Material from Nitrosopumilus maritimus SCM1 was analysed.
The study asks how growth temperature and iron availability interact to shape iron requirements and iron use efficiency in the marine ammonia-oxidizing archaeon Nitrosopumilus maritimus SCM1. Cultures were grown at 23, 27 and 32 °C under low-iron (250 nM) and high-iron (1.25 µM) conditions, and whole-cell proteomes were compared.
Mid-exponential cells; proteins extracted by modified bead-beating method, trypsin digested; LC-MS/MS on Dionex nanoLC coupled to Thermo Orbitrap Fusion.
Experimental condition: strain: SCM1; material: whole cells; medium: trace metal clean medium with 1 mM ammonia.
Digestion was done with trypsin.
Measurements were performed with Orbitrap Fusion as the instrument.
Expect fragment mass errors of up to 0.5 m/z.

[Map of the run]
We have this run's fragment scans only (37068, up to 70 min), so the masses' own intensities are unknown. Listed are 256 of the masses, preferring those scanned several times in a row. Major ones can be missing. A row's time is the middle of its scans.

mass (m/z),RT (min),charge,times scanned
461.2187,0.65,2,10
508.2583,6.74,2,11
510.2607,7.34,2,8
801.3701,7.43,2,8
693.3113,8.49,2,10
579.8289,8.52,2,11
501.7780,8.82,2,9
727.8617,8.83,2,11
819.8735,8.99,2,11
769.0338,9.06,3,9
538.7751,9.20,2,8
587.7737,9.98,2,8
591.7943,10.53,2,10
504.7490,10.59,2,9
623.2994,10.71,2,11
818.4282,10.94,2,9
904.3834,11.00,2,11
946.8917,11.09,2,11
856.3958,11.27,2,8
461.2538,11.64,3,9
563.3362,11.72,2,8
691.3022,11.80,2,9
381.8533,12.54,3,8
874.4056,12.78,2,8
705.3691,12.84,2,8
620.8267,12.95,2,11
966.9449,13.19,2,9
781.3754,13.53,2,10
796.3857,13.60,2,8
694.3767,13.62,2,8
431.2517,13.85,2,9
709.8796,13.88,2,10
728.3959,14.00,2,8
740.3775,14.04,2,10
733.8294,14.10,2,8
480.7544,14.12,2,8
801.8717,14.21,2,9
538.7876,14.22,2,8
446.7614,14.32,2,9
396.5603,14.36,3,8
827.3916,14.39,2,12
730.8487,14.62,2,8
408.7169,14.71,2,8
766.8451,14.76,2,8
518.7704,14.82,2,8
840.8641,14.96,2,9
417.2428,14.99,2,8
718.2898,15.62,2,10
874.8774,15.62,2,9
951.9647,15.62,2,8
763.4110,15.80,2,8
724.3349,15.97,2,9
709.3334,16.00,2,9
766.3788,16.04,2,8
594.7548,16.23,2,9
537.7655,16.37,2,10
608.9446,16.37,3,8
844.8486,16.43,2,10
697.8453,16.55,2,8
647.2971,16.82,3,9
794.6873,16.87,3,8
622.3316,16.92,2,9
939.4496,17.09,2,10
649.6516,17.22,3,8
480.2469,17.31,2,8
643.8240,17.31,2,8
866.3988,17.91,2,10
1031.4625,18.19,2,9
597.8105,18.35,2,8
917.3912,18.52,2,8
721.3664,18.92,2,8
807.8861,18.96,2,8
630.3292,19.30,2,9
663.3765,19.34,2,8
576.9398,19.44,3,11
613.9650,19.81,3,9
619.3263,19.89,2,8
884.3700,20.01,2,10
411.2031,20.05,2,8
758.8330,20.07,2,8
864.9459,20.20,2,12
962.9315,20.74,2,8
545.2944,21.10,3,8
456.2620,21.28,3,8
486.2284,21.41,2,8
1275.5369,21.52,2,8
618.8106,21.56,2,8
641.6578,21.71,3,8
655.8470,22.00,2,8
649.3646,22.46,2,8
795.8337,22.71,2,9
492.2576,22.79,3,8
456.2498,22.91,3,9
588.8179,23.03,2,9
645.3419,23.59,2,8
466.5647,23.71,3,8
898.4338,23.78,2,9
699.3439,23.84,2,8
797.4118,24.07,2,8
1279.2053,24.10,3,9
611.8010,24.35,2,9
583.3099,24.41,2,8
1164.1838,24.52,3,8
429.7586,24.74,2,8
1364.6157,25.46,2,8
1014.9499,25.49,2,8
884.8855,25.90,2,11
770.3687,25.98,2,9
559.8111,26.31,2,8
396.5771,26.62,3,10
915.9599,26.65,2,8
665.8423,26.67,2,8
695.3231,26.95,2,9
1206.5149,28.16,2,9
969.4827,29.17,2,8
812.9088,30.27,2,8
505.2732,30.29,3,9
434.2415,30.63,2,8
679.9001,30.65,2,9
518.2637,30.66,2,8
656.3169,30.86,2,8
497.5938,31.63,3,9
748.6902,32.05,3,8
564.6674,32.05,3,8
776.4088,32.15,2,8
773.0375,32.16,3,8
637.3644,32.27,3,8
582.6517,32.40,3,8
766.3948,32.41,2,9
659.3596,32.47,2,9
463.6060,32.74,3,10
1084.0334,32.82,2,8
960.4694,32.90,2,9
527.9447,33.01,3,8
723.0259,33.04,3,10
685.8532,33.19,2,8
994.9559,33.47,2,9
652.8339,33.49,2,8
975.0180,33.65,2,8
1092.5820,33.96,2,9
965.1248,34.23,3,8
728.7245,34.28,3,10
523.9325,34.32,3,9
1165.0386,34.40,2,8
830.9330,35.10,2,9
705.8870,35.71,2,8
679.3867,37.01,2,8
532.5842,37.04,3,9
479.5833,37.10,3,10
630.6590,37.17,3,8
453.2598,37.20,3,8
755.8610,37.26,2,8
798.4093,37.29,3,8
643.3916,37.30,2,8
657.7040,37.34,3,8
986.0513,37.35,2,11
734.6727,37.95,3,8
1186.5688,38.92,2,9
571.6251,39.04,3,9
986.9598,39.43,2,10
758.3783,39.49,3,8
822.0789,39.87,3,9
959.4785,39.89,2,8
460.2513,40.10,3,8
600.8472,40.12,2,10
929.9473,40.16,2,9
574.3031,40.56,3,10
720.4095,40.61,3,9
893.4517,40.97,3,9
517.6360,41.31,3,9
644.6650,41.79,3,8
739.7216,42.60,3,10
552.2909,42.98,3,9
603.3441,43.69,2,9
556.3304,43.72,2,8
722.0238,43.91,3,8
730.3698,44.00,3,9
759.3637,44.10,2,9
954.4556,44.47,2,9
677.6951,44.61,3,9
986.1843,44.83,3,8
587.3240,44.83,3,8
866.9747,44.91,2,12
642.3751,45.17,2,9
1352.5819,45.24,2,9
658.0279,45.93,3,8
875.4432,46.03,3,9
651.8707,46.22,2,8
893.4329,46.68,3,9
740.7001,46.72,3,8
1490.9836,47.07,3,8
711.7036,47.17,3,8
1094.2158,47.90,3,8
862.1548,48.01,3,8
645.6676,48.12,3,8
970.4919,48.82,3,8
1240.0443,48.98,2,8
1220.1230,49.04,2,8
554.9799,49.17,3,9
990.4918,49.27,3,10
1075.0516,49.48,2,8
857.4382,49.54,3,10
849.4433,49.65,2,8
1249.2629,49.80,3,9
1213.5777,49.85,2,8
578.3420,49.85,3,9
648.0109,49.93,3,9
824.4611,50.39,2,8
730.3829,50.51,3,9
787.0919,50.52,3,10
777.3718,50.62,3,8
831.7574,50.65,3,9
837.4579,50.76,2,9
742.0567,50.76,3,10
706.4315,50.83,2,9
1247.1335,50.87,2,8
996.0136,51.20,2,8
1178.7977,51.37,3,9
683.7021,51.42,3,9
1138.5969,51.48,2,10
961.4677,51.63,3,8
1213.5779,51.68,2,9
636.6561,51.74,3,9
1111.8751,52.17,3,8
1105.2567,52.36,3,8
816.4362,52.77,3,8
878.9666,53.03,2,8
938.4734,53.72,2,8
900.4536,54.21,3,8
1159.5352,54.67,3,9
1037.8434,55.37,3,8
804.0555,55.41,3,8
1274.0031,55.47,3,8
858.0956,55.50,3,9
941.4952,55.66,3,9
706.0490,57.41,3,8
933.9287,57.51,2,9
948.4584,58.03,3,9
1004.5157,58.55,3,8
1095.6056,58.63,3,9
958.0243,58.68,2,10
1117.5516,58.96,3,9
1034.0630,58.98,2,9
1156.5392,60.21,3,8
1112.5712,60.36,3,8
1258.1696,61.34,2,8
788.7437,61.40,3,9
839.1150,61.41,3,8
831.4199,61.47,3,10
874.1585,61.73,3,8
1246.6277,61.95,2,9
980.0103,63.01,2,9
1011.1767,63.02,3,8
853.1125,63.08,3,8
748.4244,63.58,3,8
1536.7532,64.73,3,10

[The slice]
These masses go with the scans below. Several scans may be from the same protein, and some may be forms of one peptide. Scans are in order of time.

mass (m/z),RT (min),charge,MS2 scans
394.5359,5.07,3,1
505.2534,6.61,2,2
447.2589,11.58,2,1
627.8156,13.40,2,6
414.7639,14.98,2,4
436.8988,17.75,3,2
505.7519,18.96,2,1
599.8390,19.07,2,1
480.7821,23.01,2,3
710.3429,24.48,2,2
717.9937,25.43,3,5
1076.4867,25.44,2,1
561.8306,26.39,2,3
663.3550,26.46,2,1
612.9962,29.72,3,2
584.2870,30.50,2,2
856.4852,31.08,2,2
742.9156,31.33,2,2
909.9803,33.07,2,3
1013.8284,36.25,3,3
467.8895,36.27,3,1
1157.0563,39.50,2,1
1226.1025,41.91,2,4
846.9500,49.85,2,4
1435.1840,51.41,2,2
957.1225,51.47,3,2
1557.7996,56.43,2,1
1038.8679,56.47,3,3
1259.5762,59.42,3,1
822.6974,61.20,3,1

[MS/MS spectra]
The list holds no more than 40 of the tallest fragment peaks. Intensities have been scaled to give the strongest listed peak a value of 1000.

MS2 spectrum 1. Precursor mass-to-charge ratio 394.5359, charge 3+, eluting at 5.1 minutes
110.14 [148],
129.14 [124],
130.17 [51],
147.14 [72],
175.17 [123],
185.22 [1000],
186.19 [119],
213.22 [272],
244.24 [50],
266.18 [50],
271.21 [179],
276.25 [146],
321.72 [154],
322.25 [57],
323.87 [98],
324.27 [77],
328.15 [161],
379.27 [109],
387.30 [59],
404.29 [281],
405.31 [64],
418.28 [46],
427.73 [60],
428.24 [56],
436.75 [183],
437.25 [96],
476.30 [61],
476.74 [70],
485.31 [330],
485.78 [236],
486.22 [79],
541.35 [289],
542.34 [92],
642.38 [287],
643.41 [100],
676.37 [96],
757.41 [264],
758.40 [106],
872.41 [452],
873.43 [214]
Explained peaks: imm(H) (110.14), y1 (175.17), a2 (185.22), b2 (213.22), y2 (276.25), y8+++ (323.87), y6++ (379.27), y3-NH3 (387.30), y3 (404.29), y3 M+1 (405.31), y7-H2O++ (427.73), y7++ (436.75), y8-H2O++ (476.30), y8++ (485.31), y4 (541.35), y4 M+1 (542.34), y5 (642.38), y5 M+1 (643.41), y6 (757.41), y6 M+1 (758.40), y7 (872.41), y7 M+1 (873.43)
Sequence: LVPDDTHQTR
Confidence: 99%

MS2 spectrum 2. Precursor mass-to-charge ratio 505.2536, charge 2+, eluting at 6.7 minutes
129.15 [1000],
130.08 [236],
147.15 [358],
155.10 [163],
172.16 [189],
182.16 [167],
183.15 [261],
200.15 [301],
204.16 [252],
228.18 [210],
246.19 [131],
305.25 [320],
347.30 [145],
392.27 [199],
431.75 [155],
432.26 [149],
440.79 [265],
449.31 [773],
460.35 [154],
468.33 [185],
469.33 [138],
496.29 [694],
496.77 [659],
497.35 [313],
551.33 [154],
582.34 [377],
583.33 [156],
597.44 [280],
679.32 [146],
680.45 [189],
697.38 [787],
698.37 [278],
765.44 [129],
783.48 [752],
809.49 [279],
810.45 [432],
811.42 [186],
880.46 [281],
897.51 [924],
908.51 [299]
Explained peaks: y1-H2O (129.15), y1 (147.15), a2 (172.16), b2-H2O (182.16), b2-NH3 (183.15), b2 (200.15), y2 (204.16), y3 (305.25), y4 (468.33), parent-H2O++ (496.29), y6 (582.34), y6 M+1 (583.33), y7-H2O (679.32), y7 (697.38), y7 M+1 (698.37), y8 (810.45), y8 M+1 (811.42)
Sequence: QAIDGGYTGK
Confidence: 99%

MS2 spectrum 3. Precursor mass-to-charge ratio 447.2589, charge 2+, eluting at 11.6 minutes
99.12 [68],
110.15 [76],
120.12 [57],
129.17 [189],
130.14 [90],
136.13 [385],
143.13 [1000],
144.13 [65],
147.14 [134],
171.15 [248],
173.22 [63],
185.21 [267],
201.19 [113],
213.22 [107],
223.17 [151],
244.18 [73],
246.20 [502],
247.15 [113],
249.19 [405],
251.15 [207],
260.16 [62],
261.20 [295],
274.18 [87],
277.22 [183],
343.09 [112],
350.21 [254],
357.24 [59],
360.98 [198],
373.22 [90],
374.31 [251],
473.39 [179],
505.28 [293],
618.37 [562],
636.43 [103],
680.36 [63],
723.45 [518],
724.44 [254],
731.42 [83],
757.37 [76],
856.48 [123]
Explained peaks: y1-H2O (129.17), imm(Y) (136.13), a2 (143.13), y1 (147.14), b2 (171.15), y2-NH3 (244.18), y2 (261.20), y3-NH3 (357.24), y3 (374.31), y4 (473.39), y5 (636.43), y6 (723.45), y6 M+1 (724.44)
Sequence: AVSYVLNK
Confidence: 99%

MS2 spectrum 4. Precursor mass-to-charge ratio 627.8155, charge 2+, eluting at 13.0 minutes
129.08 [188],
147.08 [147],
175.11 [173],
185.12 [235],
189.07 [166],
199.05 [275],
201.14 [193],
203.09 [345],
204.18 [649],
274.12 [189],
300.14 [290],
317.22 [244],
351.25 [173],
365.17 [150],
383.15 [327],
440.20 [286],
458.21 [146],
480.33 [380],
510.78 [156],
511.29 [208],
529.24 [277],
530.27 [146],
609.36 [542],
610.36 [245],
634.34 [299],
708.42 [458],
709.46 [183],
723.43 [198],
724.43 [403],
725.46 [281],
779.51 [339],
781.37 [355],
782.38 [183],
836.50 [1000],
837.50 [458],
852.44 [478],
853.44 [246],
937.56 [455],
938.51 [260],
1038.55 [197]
Explained peaks: y1-H2O (129.08), y1 (147.08), a2 (189.07), b2-H2O (199.05), y2 (204.18), b3-H2O (300.14), y3 (317.22), b5-H2O (458.21), y4 (480.33), y10-H2O++ (510.78), b6-H2O (529.24), y5 (609.36), y5 M+1 (610.36), y6 (708.42), y6 M+1 (709.46), y7 (779.51), y8 (836.50), y8 M+1 (837.50), y9 (937.56), y10 (1038.55)
Sequence: ESTTGAVEYIGK
Confidence: 99%

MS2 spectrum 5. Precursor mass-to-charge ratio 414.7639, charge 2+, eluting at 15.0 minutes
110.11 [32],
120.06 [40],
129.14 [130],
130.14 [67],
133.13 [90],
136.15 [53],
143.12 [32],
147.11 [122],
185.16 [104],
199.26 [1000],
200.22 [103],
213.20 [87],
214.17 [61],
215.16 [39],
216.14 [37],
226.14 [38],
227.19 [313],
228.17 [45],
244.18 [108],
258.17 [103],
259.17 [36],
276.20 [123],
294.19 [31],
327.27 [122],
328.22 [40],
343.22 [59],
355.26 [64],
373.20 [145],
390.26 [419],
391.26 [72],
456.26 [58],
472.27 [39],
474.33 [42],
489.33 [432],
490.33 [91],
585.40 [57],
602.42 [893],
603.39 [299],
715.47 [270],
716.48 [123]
Explained peaks: y1-H2O (129.14), y1 (147.11), a2 (199.26), b2 (227.19), y2-H2O (258.17), y2 (276.20), y3-NH3 (373.20), y3 (390.26), y3 M+1 (391.26), y4-NH3 (472.27), y4 (489.33), y4 M+1 (490.33), y5-NH3 (585.40), y5 (602.42), y5 M+1 (603.39), y6 (715.47), y6 M+1 (716.48)
Sequence: LLIVNEK
Confidence: 99%

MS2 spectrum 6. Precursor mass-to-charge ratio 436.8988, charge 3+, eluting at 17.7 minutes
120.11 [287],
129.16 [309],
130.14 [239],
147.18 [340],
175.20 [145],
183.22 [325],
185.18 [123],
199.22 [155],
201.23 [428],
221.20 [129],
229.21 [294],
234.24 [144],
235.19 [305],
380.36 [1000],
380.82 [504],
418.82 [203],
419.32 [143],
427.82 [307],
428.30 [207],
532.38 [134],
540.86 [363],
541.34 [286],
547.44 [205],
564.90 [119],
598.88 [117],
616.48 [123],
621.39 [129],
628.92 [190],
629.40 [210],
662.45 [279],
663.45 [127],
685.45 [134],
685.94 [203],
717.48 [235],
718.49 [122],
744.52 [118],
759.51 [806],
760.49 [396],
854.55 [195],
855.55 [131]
Explained peaks: y1-H2O (129.16), y1 (147.18), a2 (201.23), b2 (229.21), y7-H2O++ (418.82), y7++ (427.82), y9++ (540.86), y5 (616.48), y6 (717.48), y6 M+1 (718.49), y7 (854.55), y7 M+1 (855.55)
Sequence: IDPEHTLEQVK
Confidence: 99%

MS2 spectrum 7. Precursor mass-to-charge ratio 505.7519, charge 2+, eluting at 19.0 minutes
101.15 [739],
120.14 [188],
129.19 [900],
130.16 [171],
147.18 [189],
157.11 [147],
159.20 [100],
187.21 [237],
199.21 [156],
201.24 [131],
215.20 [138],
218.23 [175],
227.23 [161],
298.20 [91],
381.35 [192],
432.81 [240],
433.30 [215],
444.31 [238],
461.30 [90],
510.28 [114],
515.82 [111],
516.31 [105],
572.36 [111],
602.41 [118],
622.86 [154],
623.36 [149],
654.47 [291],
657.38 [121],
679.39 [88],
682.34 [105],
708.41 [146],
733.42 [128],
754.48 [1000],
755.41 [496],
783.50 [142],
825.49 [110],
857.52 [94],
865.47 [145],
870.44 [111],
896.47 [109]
Explained peaks: a2 (101.15), imm(F) (120.14), b2 (129.19), y1 (147.18), y3 (381.35), y4 (510.28), y5 (657.38), y6 (754.48), y6 M+1 (755.41), y7-NH3 (865.47)
Sequence: GAQPFESFK
Confidence: 99%

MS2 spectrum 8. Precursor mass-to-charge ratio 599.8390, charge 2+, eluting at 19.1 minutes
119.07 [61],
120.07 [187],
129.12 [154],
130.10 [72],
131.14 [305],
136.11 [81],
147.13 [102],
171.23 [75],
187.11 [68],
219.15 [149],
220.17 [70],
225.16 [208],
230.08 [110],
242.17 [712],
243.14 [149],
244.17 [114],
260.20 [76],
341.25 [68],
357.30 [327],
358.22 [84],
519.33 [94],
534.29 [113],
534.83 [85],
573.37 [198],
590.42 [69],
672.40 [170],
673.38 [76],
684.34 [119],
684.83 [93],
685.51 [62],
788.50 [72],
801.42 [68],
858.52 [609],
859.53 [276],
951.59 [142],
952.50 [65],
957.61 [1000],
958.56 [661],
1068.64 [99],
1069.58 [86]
Explained peaks: y1-H2O (129.12), y1 (147.13), b2-NH3 (225.16), b2 (242.17), y2 (260.20), b3 (341.25), y3 (357.30), y3 M+1 (358.22), y10-H2O++ (534.29), y5 (573.37), y6 (672.40), y6 M+1 (673.38), y7 (801.42), y8 (858.52), y8 M+1 (859.53), y9 (957.61), y9 M+1 (958.56), y10-NH3 (1068.64)
Sequence: LQVGEVSEPIK
Confidence: 99%

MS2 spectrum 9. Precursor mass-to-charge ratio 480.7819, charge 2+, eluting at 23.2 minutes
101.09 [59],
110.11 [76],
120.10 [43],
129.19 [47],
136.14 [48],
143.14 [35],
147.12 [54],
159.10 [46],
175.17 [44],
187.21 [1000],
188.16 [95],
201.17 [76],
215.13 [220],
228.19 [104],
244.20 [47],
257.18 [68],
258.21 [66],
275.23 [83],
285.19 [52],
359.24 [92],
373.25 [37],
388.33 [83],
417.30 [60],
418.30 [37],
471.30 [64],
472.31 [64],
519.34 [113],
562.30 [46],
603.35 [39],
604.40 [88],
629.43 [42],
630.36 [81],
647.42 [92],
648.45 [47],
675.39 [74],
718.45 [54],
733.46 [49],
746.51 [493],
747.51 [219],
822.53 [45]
Explained peaks: y1-H2O (129.19), y1 (147.12), a2 (187.21), b2 (215.13), y2-H2O (257.18), y2 (275.23), y3 (388.33), y4 (519.34), y5-H2O (629.43), y5-NH3 (630.36), y5 (647.42), y5 M+1 (648.45), y6 (746.51), y6 M+1 (747.51)
Sequence: TIVQMLQK
Confidence: 99%

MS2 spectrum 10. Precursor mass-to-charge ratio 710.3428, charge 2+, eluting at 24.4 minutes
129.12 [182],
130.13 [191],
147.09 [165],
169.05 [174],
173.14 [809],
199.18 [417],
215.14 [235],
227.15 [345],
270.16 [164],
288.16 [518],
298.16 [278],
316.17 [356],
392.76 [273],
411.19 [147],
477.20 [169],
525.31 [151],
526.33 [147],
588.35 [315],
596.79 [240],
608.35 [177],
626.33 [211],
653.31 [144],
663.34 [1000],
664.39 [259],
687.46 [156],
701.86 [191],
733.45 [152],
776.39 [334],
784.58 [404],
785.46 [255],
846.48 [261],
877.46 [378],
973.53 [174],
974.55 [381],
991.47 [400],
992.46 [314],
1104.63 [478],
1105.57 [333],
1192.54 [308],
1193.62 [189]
Explained peaks: y1-H2O (129.12), y1-NH3 (130.13), y1 (147.09), a2 (288.16), b2-H2O (298.16), b2 (316.17), b3-H2O (411.19), y4 (477.20), b4-H2O (525.31), b5-H2O (626.33), y6 (663.34), y6 M+1 (664.39), y7 (776.39), y8 (877.46), y9-H2O (973.53), y9 (991.47), y9 M+1 (992.46), y10 (1104.63), y10 M+1 (1105.57)
Sequence: EWLNTIGEENSK
Confidence: 99%

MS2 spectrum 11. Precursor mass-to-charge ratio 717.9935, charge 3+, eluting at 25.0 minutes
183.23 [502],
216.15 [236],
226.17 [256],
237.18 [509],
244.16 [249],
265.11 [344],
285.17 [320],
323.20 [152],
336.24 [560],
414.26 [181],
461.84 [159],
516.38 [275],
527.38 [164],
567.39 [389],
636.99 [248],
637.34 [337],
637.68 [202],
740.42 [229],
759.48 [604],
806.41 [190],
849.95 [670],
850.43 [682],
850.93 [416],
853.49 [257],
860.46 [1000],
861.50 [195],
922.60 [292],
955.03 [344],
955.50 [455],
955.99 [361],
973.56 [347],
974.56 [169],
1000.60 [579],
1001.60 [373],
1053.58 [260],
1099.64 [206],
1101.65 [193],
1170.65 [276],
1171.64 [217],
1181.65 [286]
Explained peaks: a2 (216.15), b2-H2O (226.17), b2 (244.16), y2 (285.17), b3-H2O (323.20), y3 (414.26), y4 (527.38), b11-H2O++ or y15+++ (567.39), y17+++ (637.34), y14++ (806.41), y15++ (849.95), y17++ (955.03)
Sequence: ENPISSAISHDNC[+57.0215]TVIEHE
Confidence: 90%

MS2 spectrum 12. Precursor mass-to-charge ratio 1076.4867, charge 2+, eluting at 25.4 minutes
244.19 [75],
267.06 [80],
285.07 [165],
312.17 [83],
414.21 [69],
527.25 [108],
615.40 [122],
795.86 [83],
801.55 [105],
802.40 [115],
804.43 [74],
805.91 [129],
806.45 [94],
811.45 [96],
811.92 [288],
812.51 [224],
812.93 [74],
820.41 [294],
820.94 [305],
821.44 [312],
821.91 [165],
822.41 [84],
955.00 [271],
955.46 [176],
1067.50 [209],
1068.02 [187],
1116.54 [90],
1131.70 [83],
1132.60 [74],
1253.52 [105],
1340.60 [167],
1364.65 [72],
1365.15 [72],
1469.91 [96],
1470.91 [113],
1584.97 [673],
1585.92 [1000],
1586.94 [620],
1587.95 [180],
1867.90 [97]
Same neutral mass as scan 11, at another charge and at about the same time. Recurring here: scan 11's b2, y2, y3, y4, y14++ and y17++.
Explained peaks: b2 (244.19), y2-H2O (267.06), y2 (285.07), y3 (414.21), y4 (527.25), b15-H2O++ (804.43), y14++ (806.45), b8 (812.51), y17++ (955.00), parent-H2O++ (1067.50), y9 (1116.54), y10 (1253.52), y11 (1340.60), b17 (1867.90)
Sequence: ENPISSAISHDNC[+57.0215]TVIEHE
Confidence: 90%

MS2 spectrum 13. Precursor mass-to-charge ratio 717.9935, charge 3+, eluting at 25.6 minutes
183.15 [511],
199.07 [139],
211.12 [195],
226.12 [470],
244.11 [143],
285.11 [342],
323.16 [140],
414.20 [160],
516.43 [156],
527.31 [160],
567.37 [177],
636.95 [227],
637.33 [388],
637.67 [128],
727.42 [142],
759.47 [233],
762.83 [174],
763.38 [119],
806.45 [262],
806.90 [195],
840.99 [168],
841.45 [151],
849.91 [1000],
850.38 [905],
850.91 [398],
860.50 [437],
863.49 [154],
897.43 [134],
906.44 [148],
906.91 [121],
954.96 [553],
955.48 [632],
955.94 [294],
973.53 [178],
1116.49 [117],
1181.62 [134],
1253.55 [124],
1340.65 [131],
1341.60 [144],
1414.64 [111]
The same precursor as scan 11. Recurring here: that scan's b2, y2, y3, y4, y14++, y15++, y17++ and y17+++.
Explained peaks: b2-H2O (226.12), b2 (244.11), y2 (285.11), b3-H2O (323.16), y3 (414.20), y4 (527.31), b11-H2O++ or y15+++ (567.37), y17+++ (637.33), y6 (727.42), y13++ (762.83), y14++ (806.45), y15-H2O++ (840.99), y15++ (849.91), y16-H2O++ (897.43), y16++ (906.44), y17++ (954.96), y9 (1116.49), y10 (1253.55), y11 (1340.65)
Sequence: ENPISSAISHDNC[+57.0215]TVIEHE
Confidence: 99%

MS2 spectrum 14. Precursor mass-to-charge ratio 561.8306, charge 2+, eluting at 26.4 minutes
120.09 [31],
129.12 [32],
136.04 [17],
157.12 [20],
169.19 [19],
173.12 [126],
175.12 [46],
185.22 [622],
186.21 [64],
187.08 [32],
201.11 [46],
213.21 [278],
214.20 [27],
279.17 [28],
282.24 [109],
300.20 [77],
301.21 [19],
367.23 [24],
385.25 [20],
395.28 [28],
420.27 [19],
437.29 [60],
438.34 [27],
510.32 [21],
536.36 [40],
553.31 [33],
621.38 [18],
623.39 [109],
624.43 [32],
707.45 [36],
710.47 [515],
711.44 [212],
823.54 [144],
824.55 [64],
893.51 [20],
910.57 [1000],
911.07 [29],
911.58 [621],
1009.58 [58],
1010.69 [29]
Explained peaks: imm(Y) (136.04), y1-H2O (157.12), y1 (175.12), a2 (185.22), b2 (213.21), b3-H2O (282.24), b3 (300.20), b4-H2O (395.28), y3-NH3 (420.27), y3 (437.29), y4 (536.36), y5 (623.39), y5 M+1 (624.43), y6 (710.47), y6 M+1 (711.44), y7 (823.54), y7 M+1 (824.55), y8-NH3 (893.51), y8 (910.57), y9 (1009.58), y9 M+1 (1010.69)
Sequence: LVSISSVYVR
Confidence: 99%

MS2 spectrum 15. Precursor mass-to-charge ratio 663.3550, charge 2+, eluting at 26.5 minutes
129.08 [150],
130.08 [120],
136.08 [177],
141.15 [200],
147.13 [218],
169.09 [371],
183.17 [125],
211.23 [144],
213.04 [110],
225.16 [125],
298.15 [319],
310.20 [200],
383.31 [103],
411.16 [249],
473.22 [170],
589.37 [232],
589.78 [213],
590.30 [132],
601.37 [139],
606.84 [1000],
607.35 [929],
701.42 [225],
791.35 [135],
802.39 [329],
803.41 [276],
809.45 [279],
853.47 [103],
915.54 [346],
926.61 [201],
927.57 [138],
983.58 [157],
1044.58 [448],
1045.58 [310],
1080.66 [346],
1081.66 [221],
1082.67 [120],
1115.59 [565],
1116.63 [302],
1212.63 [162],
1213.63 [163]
Explained peaks: y1-H2O (129.08), imm(Y) (136.08), y1 (147.13), a2 (183.17), b2 (211.23), y2 (310.20), a4 (383.31), b4 (411.16), y3 (473.22), y10++ (606.84), y5 (701.42), y6 (802.39), b8 (853.47), y7 (915.54), y8 (1044.58), y8 M+1 (1045.58), y9 (1115.59), y9 M+1 (1116.63), y10 (1212.63)
Sequence: IPAEITEVYYK
Confidence: 99%

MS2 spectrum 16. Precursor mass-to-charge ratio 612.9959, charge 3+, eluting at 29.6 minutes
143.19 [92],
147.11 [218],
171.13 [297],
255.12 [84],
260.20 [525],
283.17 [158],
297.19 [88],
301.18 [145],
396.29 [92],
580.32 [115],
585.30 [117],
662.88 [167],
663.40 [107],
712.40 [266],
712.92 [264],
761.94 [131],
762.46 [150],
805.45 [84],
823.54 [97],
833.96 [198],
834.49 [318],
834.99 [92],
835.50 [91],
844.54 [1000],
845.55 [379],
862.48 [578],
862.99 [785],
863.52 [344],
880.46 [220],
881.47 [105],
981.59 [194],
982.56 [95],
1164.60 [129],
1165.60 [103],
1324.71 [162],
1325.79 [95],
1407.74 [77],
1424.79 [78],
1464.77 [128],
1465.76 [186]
Explained peaks: a2 (143.19), y1 (147.11), b2 (171.13), y2 (260.20), b4-H2O (297.19), b5-H2O (396.29), b12-H2O++ (580.32), y12++ (662.88), y13++ (712.40), y14++ (761.94), y15++ (805.45), y16++ (833.96), y8 (844.54), y8 M+1 (845.55), y17++ (862.48), y9 (981.59), y9 M+1 (982.56), y12 (1324.71), y12 M+1 (1325.79)
Sequence: IGGSVVDDLHPSTIADIK
Confidence: 99%

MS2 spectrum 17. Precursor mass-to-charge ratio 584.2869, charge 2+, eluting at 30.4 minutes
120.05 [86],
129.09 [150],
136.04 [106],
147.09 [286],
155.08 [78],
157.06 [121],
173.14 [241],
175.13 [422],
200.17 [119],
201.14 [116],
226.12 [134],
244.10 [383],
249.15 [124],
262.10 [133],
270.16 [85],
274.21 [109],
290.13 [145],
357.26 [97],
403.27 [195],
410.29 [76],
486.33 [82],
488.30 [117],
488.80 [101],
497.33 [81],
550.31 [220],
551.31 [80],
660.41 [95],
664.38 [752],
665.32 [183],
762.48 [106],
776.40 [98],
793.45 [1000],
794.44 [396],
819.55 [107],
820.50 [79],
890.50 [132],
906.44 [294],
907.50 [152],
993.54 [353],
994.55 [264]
Explained peaks: imm(F) (120.05), a2 (147.09), b2-H2O (157.06), y1 or b2 (175.13), b3-H2O (244.10), b3 (262.10), y2 (290.13), b4-H2O (357.26), y3 (403.27), b5-H2O (486.33), y8++ (497.33), y4 (550.31), y4 M+1 (551.31), y5 (664.38), y5 M+1 (665.32), y6-NH3 (776.40), y6 (793.45), y6 M+1 (794.44), y7 (906.44), y7 M+1 (907.50), y8 (993.54), y8 M+1 (994.55)
Sequence: SSSLENFLDR
Confidence: 99%

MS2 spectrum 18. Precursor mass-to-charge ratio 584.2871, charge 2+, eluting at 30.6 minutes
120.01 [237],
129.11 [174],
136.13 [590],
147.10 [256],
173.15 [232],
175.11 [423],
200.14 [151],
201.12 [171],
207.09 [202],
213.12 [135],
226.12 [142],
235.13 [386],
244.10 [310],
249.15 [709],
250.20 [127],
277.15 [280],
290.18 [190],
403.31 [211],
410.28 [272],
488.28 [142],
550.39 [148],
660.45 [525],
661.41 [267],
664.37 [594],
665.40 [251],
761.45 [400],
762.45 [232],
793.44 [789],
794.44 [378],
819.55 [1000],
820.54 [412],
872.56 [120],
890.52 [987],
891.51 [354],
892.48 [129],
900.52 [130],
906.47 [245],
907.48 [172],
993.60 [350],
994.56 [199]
The same precursor as scan 17 and at about the same time. Shared peaks include that scan's y2, y3, y4, y5, y6, y7 and y8.
Explained peaks: imm(F) (120.01), a2 (147.10), y1 or b2 (175.11), b3-H2O (244.10), y2 (290.18), y3 (403.31), y8-H2O++ (488.28), y4 (550.39), y5 (664.37), y5 M+1 (665.40), y6 (793.44), y6 M+1 (794.44), y7 (906.47), y7 M+1 (907.48), y8 (993.60), y8 M+1 (994.56)
Sequence: SSSLENFLDR
Confidence: 99%

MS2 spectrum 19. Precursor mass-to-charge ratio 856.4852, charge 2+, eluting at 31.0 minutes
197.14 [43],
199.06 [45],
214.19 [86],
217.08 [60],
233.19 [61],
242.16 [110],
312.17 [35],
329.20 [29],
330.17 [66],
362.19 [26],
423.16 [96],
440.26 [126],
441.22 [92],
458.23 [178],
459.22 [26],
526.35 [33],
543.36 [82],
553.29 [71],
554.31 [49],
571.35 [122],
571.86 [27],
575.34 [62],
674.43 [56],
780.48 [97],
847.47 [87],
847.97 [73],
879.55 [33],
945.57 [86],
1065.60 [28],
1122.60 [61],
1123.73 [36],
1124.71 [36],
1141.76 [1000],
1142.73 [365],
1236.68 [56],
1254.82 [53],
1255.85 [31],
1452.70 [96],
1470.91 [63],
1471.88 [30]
Explained peaks: a2 (214.19), y2-NH3 (217.08), b2 (242.16), b3-NH3 (312.17), b3 (329.20), y3 (362.19), b4-H2O (440.26), b4 (458.23), b4 M+1 (459.22), a5 (543.36), b5-H2O (553.29), b5 (571.35), y5 (575.34), y6 (674.43), parent-H2O++ (847.47), y9 (945.57), y11-NH3 (1124.71), y11 (1141.76), y11 M+1 (1142.73), y12-H2O (1236.68), y12 (1254.82), y12 M+1 (1255.85), y14 (1470.91), y14 M+1 (1471.88)
Sequence: QLSEIPVGTIVNVQSK
Confidence: 99%

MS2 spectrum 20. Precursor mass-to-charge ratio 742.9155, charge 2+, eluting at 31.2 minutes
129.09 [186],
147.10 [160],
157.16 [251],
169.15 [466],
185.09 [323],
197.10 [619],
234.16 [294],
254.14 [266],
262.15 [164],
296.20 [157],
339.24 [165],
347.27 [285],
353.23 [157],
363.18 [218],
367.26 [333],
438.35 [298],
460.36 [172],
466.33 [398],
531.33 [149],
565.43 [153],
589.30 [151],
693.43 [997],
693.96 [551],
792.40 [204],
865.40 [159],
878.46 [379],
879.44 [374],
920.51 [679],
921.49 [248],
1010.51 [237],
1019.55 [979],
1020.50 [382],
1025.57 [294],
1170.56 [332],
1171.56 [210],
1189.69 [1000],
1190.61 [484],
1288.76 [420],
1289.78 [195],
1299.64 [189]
Explained peaks: y1-H2O (129.09), y1 (147.10), a2 (169.15), b2 (197.10), y2 (234.16), b3 (296.20), y3 (347.27), b4 (353.23), a5 (438.35), y4 (460.36), b5 (466.33), b6 (565.43), y13++ (693.43), y8 (920.51), y8 M+1 (921.49), y9 (1019.55), y9 M+1 (1020.50), b10 (1025.57), y11 (1189.69), y11 M+1 (1190.61), y12 (1288.76), y12 M+1 (1289.78)
Sequence: VPVGIVTDEDILSK
Confidence: 99%

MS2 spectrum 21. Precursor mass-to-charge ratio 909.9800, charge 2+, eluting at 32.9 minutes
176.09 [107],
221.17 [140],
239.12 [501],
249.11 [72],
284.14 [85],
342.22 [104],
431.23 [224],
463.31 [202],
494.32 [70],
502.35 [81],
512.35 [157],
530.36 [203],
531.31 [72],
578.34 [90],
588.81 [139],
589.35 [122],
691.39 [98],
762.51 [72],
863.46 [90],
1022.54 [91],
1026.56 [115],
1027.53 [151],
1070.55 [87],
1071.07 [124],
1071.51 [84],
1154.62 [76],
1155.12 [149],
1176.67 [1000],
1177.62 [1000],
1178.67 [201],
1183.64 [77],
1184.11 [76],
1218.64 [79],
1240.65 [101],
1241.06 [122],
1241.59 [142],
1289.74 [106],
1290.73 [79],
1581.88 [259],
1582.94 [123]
Explained peaks: b3-H2O (284.14), b4 (431.23), y4 (494.32), a5 (502.35), b5-H2O (512.35), b5 (530.36), b5 M+1 (531.31), y5-NH3 (578.34), y11++ (588.81), y11 (1176.67), y12 (1289.74), y12 M+1 (1290.73)
Sequence: STLEVIPPNGESTFSIK
Confidence: 90%

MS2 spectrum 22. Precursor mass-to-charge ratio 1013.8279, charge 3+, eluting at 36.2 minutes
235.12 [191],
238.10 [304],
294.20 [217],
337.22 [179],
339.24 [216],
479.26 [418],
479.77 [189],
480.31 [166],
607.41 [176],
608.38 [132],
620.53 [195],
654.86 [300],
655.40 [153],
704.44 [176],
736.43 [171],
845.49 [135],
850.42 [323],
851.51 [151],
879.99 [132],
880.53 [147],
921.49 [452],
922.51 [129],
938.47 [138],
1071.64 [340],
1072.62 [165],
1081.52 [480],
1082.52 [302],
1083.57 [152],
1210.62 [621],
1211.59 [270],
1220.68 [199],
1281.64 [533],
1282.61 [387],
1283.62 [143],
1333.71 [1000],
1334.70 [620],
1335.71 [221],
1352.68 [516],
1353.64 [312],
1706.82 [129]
Explained peaks: a2 (235.12), y2 (294.20), y4 (479.26), y5 (607.41), y6 (736.43), y7 (850.42), y7 M+1 (851.51), b17++ (879.99), y8 (921.49), y8 M+1 (922.51), b8 (938.47), y9 (1081.52), y9 M+1 (1082.52), y10 (1210.62), y10 M+1 (1211.59), b11 (1220.68), y11 (1281.64), y11 M+1 (1282.61), b12 (1333.71), b12 M+1 (1334.70), y12 (1352.68), y12 M+1 (1353.64), y16 (1706.82)
Sequence: DFPIQSIHPNALPASVAAEC[+57.0215]ANEQGQFK
Confidence: 99%

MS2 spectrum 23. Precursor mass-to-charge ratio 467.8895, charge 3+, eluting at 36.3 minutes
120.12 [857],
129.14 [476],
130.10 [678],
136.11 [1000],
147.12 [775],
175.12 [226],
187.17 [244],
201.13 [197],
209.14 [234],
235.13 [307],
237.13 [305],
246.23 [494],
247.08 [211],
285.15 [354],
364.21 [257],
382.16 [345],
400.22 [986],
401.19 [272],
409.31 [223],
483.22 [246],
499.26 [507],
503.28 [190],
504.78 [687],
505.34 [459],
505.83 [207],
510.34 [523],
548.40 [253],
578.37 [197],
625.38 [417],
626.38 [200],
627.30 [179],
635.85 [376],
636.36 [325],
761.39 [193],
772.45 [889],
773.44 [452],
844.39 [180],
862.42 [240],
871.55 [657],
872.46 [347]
Explained peaks: imm(F) (120.12), y1-H2O (129.14), imm(Y) (136.11), y1 (147.12), y2 (246.23), y3 (409.31), a4 (503.28), y8++ (504.78), y4 (510.34), y9++ (578.37), y5 (625.38), y5 M+1 (626.38), y10++ (635.85), y6 (772.45), y6 M+1 (773.44), y7 (871.55), y7 M+1 (872.46)
Sequence: MDFHVFDTYVK
Confidence: 99%

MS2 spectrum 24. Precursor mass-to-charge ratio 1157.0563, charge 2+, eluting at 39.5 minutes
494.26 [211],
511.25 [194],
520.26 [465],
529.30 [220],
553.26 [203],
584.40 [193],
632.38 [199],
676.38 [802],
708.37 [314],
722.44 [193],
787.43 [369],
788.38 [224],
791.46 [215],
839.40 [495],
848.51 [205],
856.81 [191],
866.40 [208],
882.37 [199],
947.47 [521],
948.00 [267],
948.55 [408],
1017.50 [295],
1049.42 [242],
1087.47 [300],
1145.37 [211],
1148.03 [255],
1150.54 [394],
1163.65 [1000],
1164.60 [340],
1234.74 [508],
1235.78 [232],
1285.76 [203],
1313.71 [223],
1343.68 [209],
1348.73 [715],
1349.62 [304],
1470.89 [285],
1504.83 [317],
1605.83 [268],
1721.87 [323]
Explained peaks: b4 (494.26), y5 (520.26), y7 (676.38), b6 (708.37), b7-H2O (791.46), y8 (839.40), b8-H2O (848.51), b8 (866.40), b9-H2O (947.47), parent-H2O++ (1148.03), b11 (1150.54), y11 (1163.65), y11 M+1 (1164.60), y12 (1234.74), y12 M+1 (1235.78), b13-H2O (1343.68), y13 (1348.73), y13 M+1 (1349.62), y15 (1504.83), y16 (1605.83)
Sequence: VSFC[+57.0215]VDTGVNAPNIYGVMGQGK
Confidence: 90%

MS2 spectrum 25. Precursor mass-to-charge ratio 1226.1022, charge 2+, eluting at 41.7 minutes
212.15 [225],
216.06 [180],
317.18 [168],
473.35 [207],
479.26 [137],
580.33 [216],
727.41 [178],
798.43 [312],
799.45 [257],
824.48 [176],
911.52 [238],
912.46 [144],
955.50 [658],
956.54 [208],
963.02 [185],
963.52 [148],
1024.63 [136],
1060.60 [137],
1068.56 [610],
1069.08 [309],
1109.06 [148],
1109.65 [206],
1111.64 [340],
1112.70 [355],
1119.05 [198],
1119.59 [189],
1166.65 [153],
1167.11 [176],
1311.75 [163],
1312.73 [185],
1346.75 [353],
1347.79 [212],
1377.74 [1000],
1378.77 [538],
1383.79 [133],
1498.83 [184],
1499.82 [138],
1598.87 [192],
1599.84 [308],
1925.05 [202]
Explained peaks: b2 (216.06), b3 (317.18), y5 (479.26), y8 (798.43), y9 (911.52), y9 M+1 (912.46), y10 (1024.63), y22-H2O++ (1109.65), y11 (1111.64), y13 (1311.75), a13 (1312.73), y16 (1598.87)
Sequence: SQTPNPDITDASISLLGFDSSSAK
Confidence: 90%

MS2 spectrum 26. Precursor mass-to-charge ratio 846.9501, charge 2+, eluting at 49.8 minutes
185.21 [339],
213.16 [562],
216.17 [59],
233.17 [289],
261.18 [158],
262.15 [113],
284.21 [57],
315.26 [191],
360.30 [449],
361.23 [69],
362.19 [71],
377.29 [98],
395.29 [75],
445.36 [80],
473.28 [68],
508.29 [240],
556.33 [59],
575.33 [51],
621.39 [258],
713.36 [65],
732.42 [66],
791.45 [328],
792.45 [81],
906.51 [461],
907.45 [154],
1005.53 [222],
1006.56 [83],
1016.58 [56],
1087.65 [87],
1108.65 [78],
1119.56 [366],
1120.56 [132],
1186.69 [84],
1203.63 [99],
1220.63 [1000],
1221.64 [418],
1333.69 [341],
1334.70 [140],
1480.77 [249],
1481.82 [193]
Explained peaks: a2 (185.21), b2 (213.16), y2 (262.15), b3 (360.30), b3 M+1 (361.23), y3 (377.29), a4 (445.36), b4 (473.28), y4 (508.29), b5-H2O (556.33), y5 (621.39), y7 (791.45), y7 M+1 (792.45), y8 (906.51), y8 M+1 (907.45), y9 (1005.53), y9 M+1 (1006.56), y10 (1119.56), y10 M+1 (1120.56), y11-NH3 (1203.63), y11 (1220.63), y11 M+1 (1221.64), y12 (1333.69), y12 M+1 (1334.70), y13 (1480.77), y13 M+1 (1481.82)
Sequence: VLFITNVDGLLMDDK
Confidence: 99%

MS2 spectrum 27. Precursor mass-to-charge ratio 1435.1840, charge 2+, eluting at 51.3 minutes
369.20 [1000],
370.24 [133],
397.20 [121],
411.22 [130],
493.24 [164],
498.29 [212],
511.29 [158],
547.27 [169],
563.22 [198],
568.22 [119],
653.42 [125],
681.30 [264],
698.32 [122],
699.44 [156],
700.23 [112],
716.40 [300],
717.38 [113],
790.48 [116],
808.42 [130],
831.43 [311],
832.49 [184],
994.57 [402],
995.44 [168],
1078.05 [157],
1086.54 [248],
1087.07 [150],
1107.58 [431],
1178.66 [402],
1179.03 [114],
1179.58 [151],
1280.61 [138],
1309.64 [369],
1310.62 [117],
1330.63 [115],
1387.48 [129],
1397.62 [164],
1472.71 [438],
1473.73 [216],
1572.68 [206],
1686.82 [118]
Explained peaks: y3 (369.20), y3 M+1 (370.24), y4 (498.29), b8-NH3 (681.30), b8 (698.32), y6-NH3 (699.44), y6 (716.40), y6 M+1 (717.38), y7 (831.43), y7 M+1 (832.49), y8 (994.57), y8 M+1 (995.44), y19++ (1086.54), y9 (1107.58), y10 (1178.66), y22++ (1179.03), b14-H2O (1280.61), y11 (1309.64), y11 M+1 (1310.62), b15 (1397.62), y12 (1472.71), y12 M+1 (1473.73)
Sequence: GVIENGGAPSSNTNVYMALYDAFEPPR
Confidence: 90%

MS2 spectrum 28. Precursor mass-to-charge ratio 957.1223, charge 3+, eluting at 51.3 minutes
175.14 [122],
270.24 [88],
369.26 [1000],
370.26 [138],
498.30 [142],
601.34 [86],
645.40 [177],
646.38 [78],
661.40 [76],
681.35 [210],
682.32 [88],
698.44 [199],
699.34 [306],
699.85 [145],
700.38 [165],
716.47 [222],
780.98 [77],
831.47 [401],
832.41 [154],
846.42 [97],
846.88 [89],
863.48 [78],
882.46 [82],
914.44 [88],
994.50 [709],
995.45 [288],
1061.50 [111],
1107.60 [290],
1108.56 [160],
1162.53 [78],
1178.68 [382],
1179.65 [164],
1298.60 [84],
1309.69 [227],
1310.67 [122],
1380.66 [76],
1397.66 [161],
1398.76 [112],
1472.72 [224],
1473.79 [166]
The same neutral mass as scan 27, at another charge and at about the same time. The peaks in common include scan 27's y4, y6, y7, y8, y9, y10, y11 and y12.
Explained peaks: y1 (175.14), b3 (270.24), y3 (369.26), y3 M+1 (370.26), y4 (498.30), y5 (645.40), y5 M+1 (646.38), b8-NH3 (681.35), b8-NH3 M+1 (682.32), b8 (698.44), b15++ (699.34), y6 (716.47), b16++ (780.98), y7 (831.47), y7 M+1 (832.41), b17++ (846.42), b10 (882.46), y8 (994.50), y8 M+1 (995.45), y9 (1107.60), y9 M+1 (1108.56), y10 (1178.68), y10 M+1 (1179.65), b14 (1298.60), y11 (1309.69), y11 M+1 (1310.67), b15-NH3 (1380.66), b15 (1397.66), b15 M+1 (1398.76), y12 (1472.72), y12 M+1 (1473.79)
Sequence: GVIENGGAPSSNTNVYMALYDAFEPPR
Confidence: 99%

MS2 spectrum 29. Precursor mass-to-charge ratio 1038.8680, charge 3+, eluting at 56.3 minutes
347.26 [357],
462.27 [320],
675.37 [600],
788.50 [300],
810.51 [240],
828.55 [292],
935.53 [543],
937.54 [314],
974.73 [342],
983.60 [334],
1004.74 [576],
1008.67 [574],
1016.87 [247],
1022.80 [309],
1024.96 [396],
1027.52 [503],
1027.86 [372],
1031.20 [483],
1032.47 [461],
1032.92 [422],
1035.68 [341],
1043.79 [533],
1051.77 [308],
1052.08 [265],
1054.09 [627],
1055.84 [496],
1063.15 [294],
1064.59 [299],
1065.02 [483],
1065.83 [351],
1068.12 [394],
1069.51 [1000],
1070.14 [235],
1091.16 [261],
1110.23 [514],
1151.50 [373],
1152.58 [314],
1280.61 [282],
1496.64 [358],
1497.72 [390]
Explained peaks: y3 (347.26), y4 (462.27), y6 (675.37), y7 (788.50), b8 (828.55), y8 (935.53), parent-H2O+++ (1032.92), y9 (1064.59), y10 (1151.50), y10 M+1 (1152.58), y11 (1280.61), y13 (1496.64), y13 M+1 (1497.72)
Sequence: SLLDQGLTPVISPIAISEESEFLNVDGDR
Confidence: 90%

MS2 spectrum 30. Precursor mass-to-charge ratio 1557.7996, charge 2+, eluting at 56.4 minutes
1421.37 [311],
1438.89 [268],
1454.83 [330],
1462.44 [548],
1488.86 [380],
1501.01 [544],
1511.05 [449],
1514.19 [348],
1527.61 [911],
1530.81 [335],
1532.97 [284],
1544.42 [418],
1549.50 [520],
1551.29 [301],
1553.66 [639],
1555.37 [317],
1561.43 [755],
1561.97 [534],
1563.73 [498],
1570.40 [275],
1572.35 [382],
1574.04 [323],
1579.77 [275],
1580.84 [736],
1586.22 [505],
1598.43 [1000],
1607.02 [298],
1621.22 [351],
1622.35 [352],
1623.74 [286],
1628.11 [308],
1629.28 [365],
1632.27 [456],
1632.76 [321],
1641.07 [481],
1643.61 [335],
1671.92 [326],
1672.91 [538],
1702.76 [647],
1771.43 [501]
Explained peaks: no ion series assigned
Sequence: SLLDQGLTPVISPIAISEESEFLNVDGDR
Confidence: 60%

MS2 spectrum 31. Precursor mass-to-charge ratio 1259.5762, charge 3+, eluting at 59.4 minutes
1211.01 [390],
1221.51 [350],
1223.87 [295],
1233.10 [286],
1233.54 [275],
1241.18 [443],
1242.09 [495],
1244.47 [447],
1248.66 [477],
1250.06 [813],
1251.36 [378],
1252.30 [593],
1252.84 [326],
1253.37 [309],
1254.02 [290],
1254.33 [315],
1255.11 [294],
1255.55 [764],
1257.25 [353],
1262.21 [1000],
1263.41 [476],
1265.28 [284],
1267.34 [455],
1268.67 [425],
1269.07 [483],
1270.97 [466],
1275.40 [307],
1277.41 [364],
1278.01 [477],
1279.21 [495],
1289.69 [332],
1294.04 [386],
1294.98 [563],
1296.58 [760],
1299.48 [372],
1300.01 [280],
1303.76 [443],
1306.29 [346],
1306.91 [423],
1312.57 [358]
Explained peaks: no ion series assigned
Sequence: no reliable match

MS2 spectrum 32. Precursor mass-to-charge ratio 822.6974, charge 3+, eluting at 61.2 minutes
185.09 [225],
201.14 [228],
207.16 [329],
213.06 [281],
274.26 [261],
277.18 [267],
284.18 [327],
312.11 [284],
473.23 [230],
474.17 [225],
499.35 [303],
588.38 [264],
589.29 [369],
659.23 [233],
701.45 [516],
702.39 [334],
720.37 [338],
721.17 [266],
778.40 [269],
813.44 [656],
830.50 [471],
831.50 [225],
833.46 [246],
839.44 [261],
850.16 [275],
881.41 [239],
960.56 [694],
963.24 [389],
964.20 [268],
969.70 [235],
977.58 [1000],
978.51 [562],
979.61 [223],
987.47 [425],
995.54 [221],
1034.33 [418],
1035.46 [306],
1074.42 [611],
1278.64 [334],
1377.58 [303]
Explained peaks: no ion series assigned
Sequence: unidentified

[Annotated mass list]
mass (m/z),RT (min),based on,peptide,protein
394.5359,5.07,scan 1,LVPDDTHQTR,Histidine kinase (A9A239)
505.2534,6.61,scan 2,QAIDGGYTGK,lysZ
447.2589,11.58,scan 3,AVSYVLNK,CBS domain containing protein (A9A4H1)
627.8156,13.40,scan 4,ESTTGAVEYIGK,Uncharacterized protein (A9A4T7)
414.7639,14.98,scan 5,LLIVNEK,lysZ
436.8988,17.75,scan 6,IDPEHTLEQVK,Histidine kinase (A9A239)
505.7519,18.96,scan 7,GAQPFESFK,DSBA oxidoreductase (A9A5S2)
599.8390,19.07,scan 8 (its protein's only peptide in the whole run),LQVGEVSEPIK,peptidylprolyl isomerase (A9A2C7) (rests on one peptide)
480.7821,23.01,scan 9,TIVQMLQK,lysZ
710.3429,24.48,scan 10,EWLNTIGEENSK,DUF2024 domain-containing protein (A9A5Z3)
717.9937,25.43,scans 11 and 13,ENPISSAISHDNC[+57.0215]TVIEHE,lysZ
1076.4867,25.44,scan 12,ENPISSAISHDNC[+57.0215]TVIEHE,lysZ
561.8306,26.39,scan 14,LVSISSVYVR,Uncharacterized protein (A9A4T7)
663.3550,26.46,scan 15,IPAEITEVYYK,Uncharacterized protein (A9A5B3)
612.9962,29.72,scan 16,IGGSVVDDLHPSTIADIK,lysZ
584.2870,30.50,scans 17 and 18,SSSLENFLDR,Histidine kinase (A9A239)
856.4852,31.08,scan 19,QLSEIPVGTIVNVQSK,Uncharacterized protein (A9A4T7)
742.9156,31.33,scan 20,VPVGIVTDEDILSK,CBS domain containing protein (A9A4H1)
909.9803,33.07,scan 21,STLEVIPPNGESTFSIK,Uncharacterized protein (A9A4T7)
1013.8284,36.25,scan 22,DFPIQSIHPNALPASVAAEC[+57.0215]ANEQGQFK,DSBA oxidoreductase (A9A5S2)
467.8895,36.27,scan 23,MDFHVFDTYVK,DUF2024 domain-containing protein (A9A5Z3)
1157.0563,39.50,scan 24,VSFC[+57.0215]VDTGVNAPNIYGVMGQGK,Pyridoxamine 5'-phosphate oxidase-related FMN-binding (A9A1V3)
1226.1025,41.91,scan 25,SQTPNPDITDASISLLGFDSSSAK,Uncharacterized protein (A9A4T7)
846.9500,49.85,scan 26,VLFITNVDGLLMDDK,lysZ
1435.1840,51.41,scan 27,GVIENGGAPSSNTNVYMALYDAFEPPR,Uncharacterized protein (A9A4T7)
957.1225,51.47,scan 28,GVIENGGAPSSNTNVYMALYDAFEPPR,Uncharacterized protein (A9A4T7)
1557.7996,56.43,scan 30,SLLDQGLTPVISPIAISEESEFLNVDGDR (uncertain),"lysZ, if the peptide is right"
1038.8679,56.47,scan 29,SLLDQGLTPVISPIAISEESEFLNVDGDR,lysZ
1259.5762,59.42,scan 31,no label,-
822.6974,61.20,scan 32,no label,-

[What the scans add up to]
- Scans 1, 6, 17 and 18: 3 peptides of Histidine kinase (Nmar_0556, A9A239). These scans cover residues 57-66, 131-141 and 193-202 of its 826 residues.
- Scans 2, 5, 9, 11, 12, 13, 16, 26 and 29: 7 peptides of Putative [LysW]-aminoadipate/[LysW]-glutamate kinase (lysZ, A9A1K7). These scans cover residues 6-23, 85-92, 116-122, 126-135, 146-174, 188-202 and 249-267 of its 267 residues. Scan 30 may belong here too.
- Scans 3 and 20: 2 peptides of CBS domain containing protein (Nmar_0764, A9A4H1). These scans cover residues 8-15 and 57-70 of its 605 residues.
- Scans 4, 14, 19, 21, 25, 27 and 28: 6 peptides of Uncharacterized protein (Nmar_1495, A9A4T7). These scans cover residues 91-131, 152-178, 238-247, 253-268 and 292-303 of its 354 residues.
- Scans 7 and 22: 2 peptides of DSBA oxidoreductase (Nmar_1181, A9A5S2). These scans cover residues 137-164 and 248-256 of its 265 residues.
- Scans 10 and 23: 2 peptides of DUF2024 domain-containing protein (Nmar_1575, A9A5Z3). These scans cover residues 1-11 and 38-49 of its 86 residues.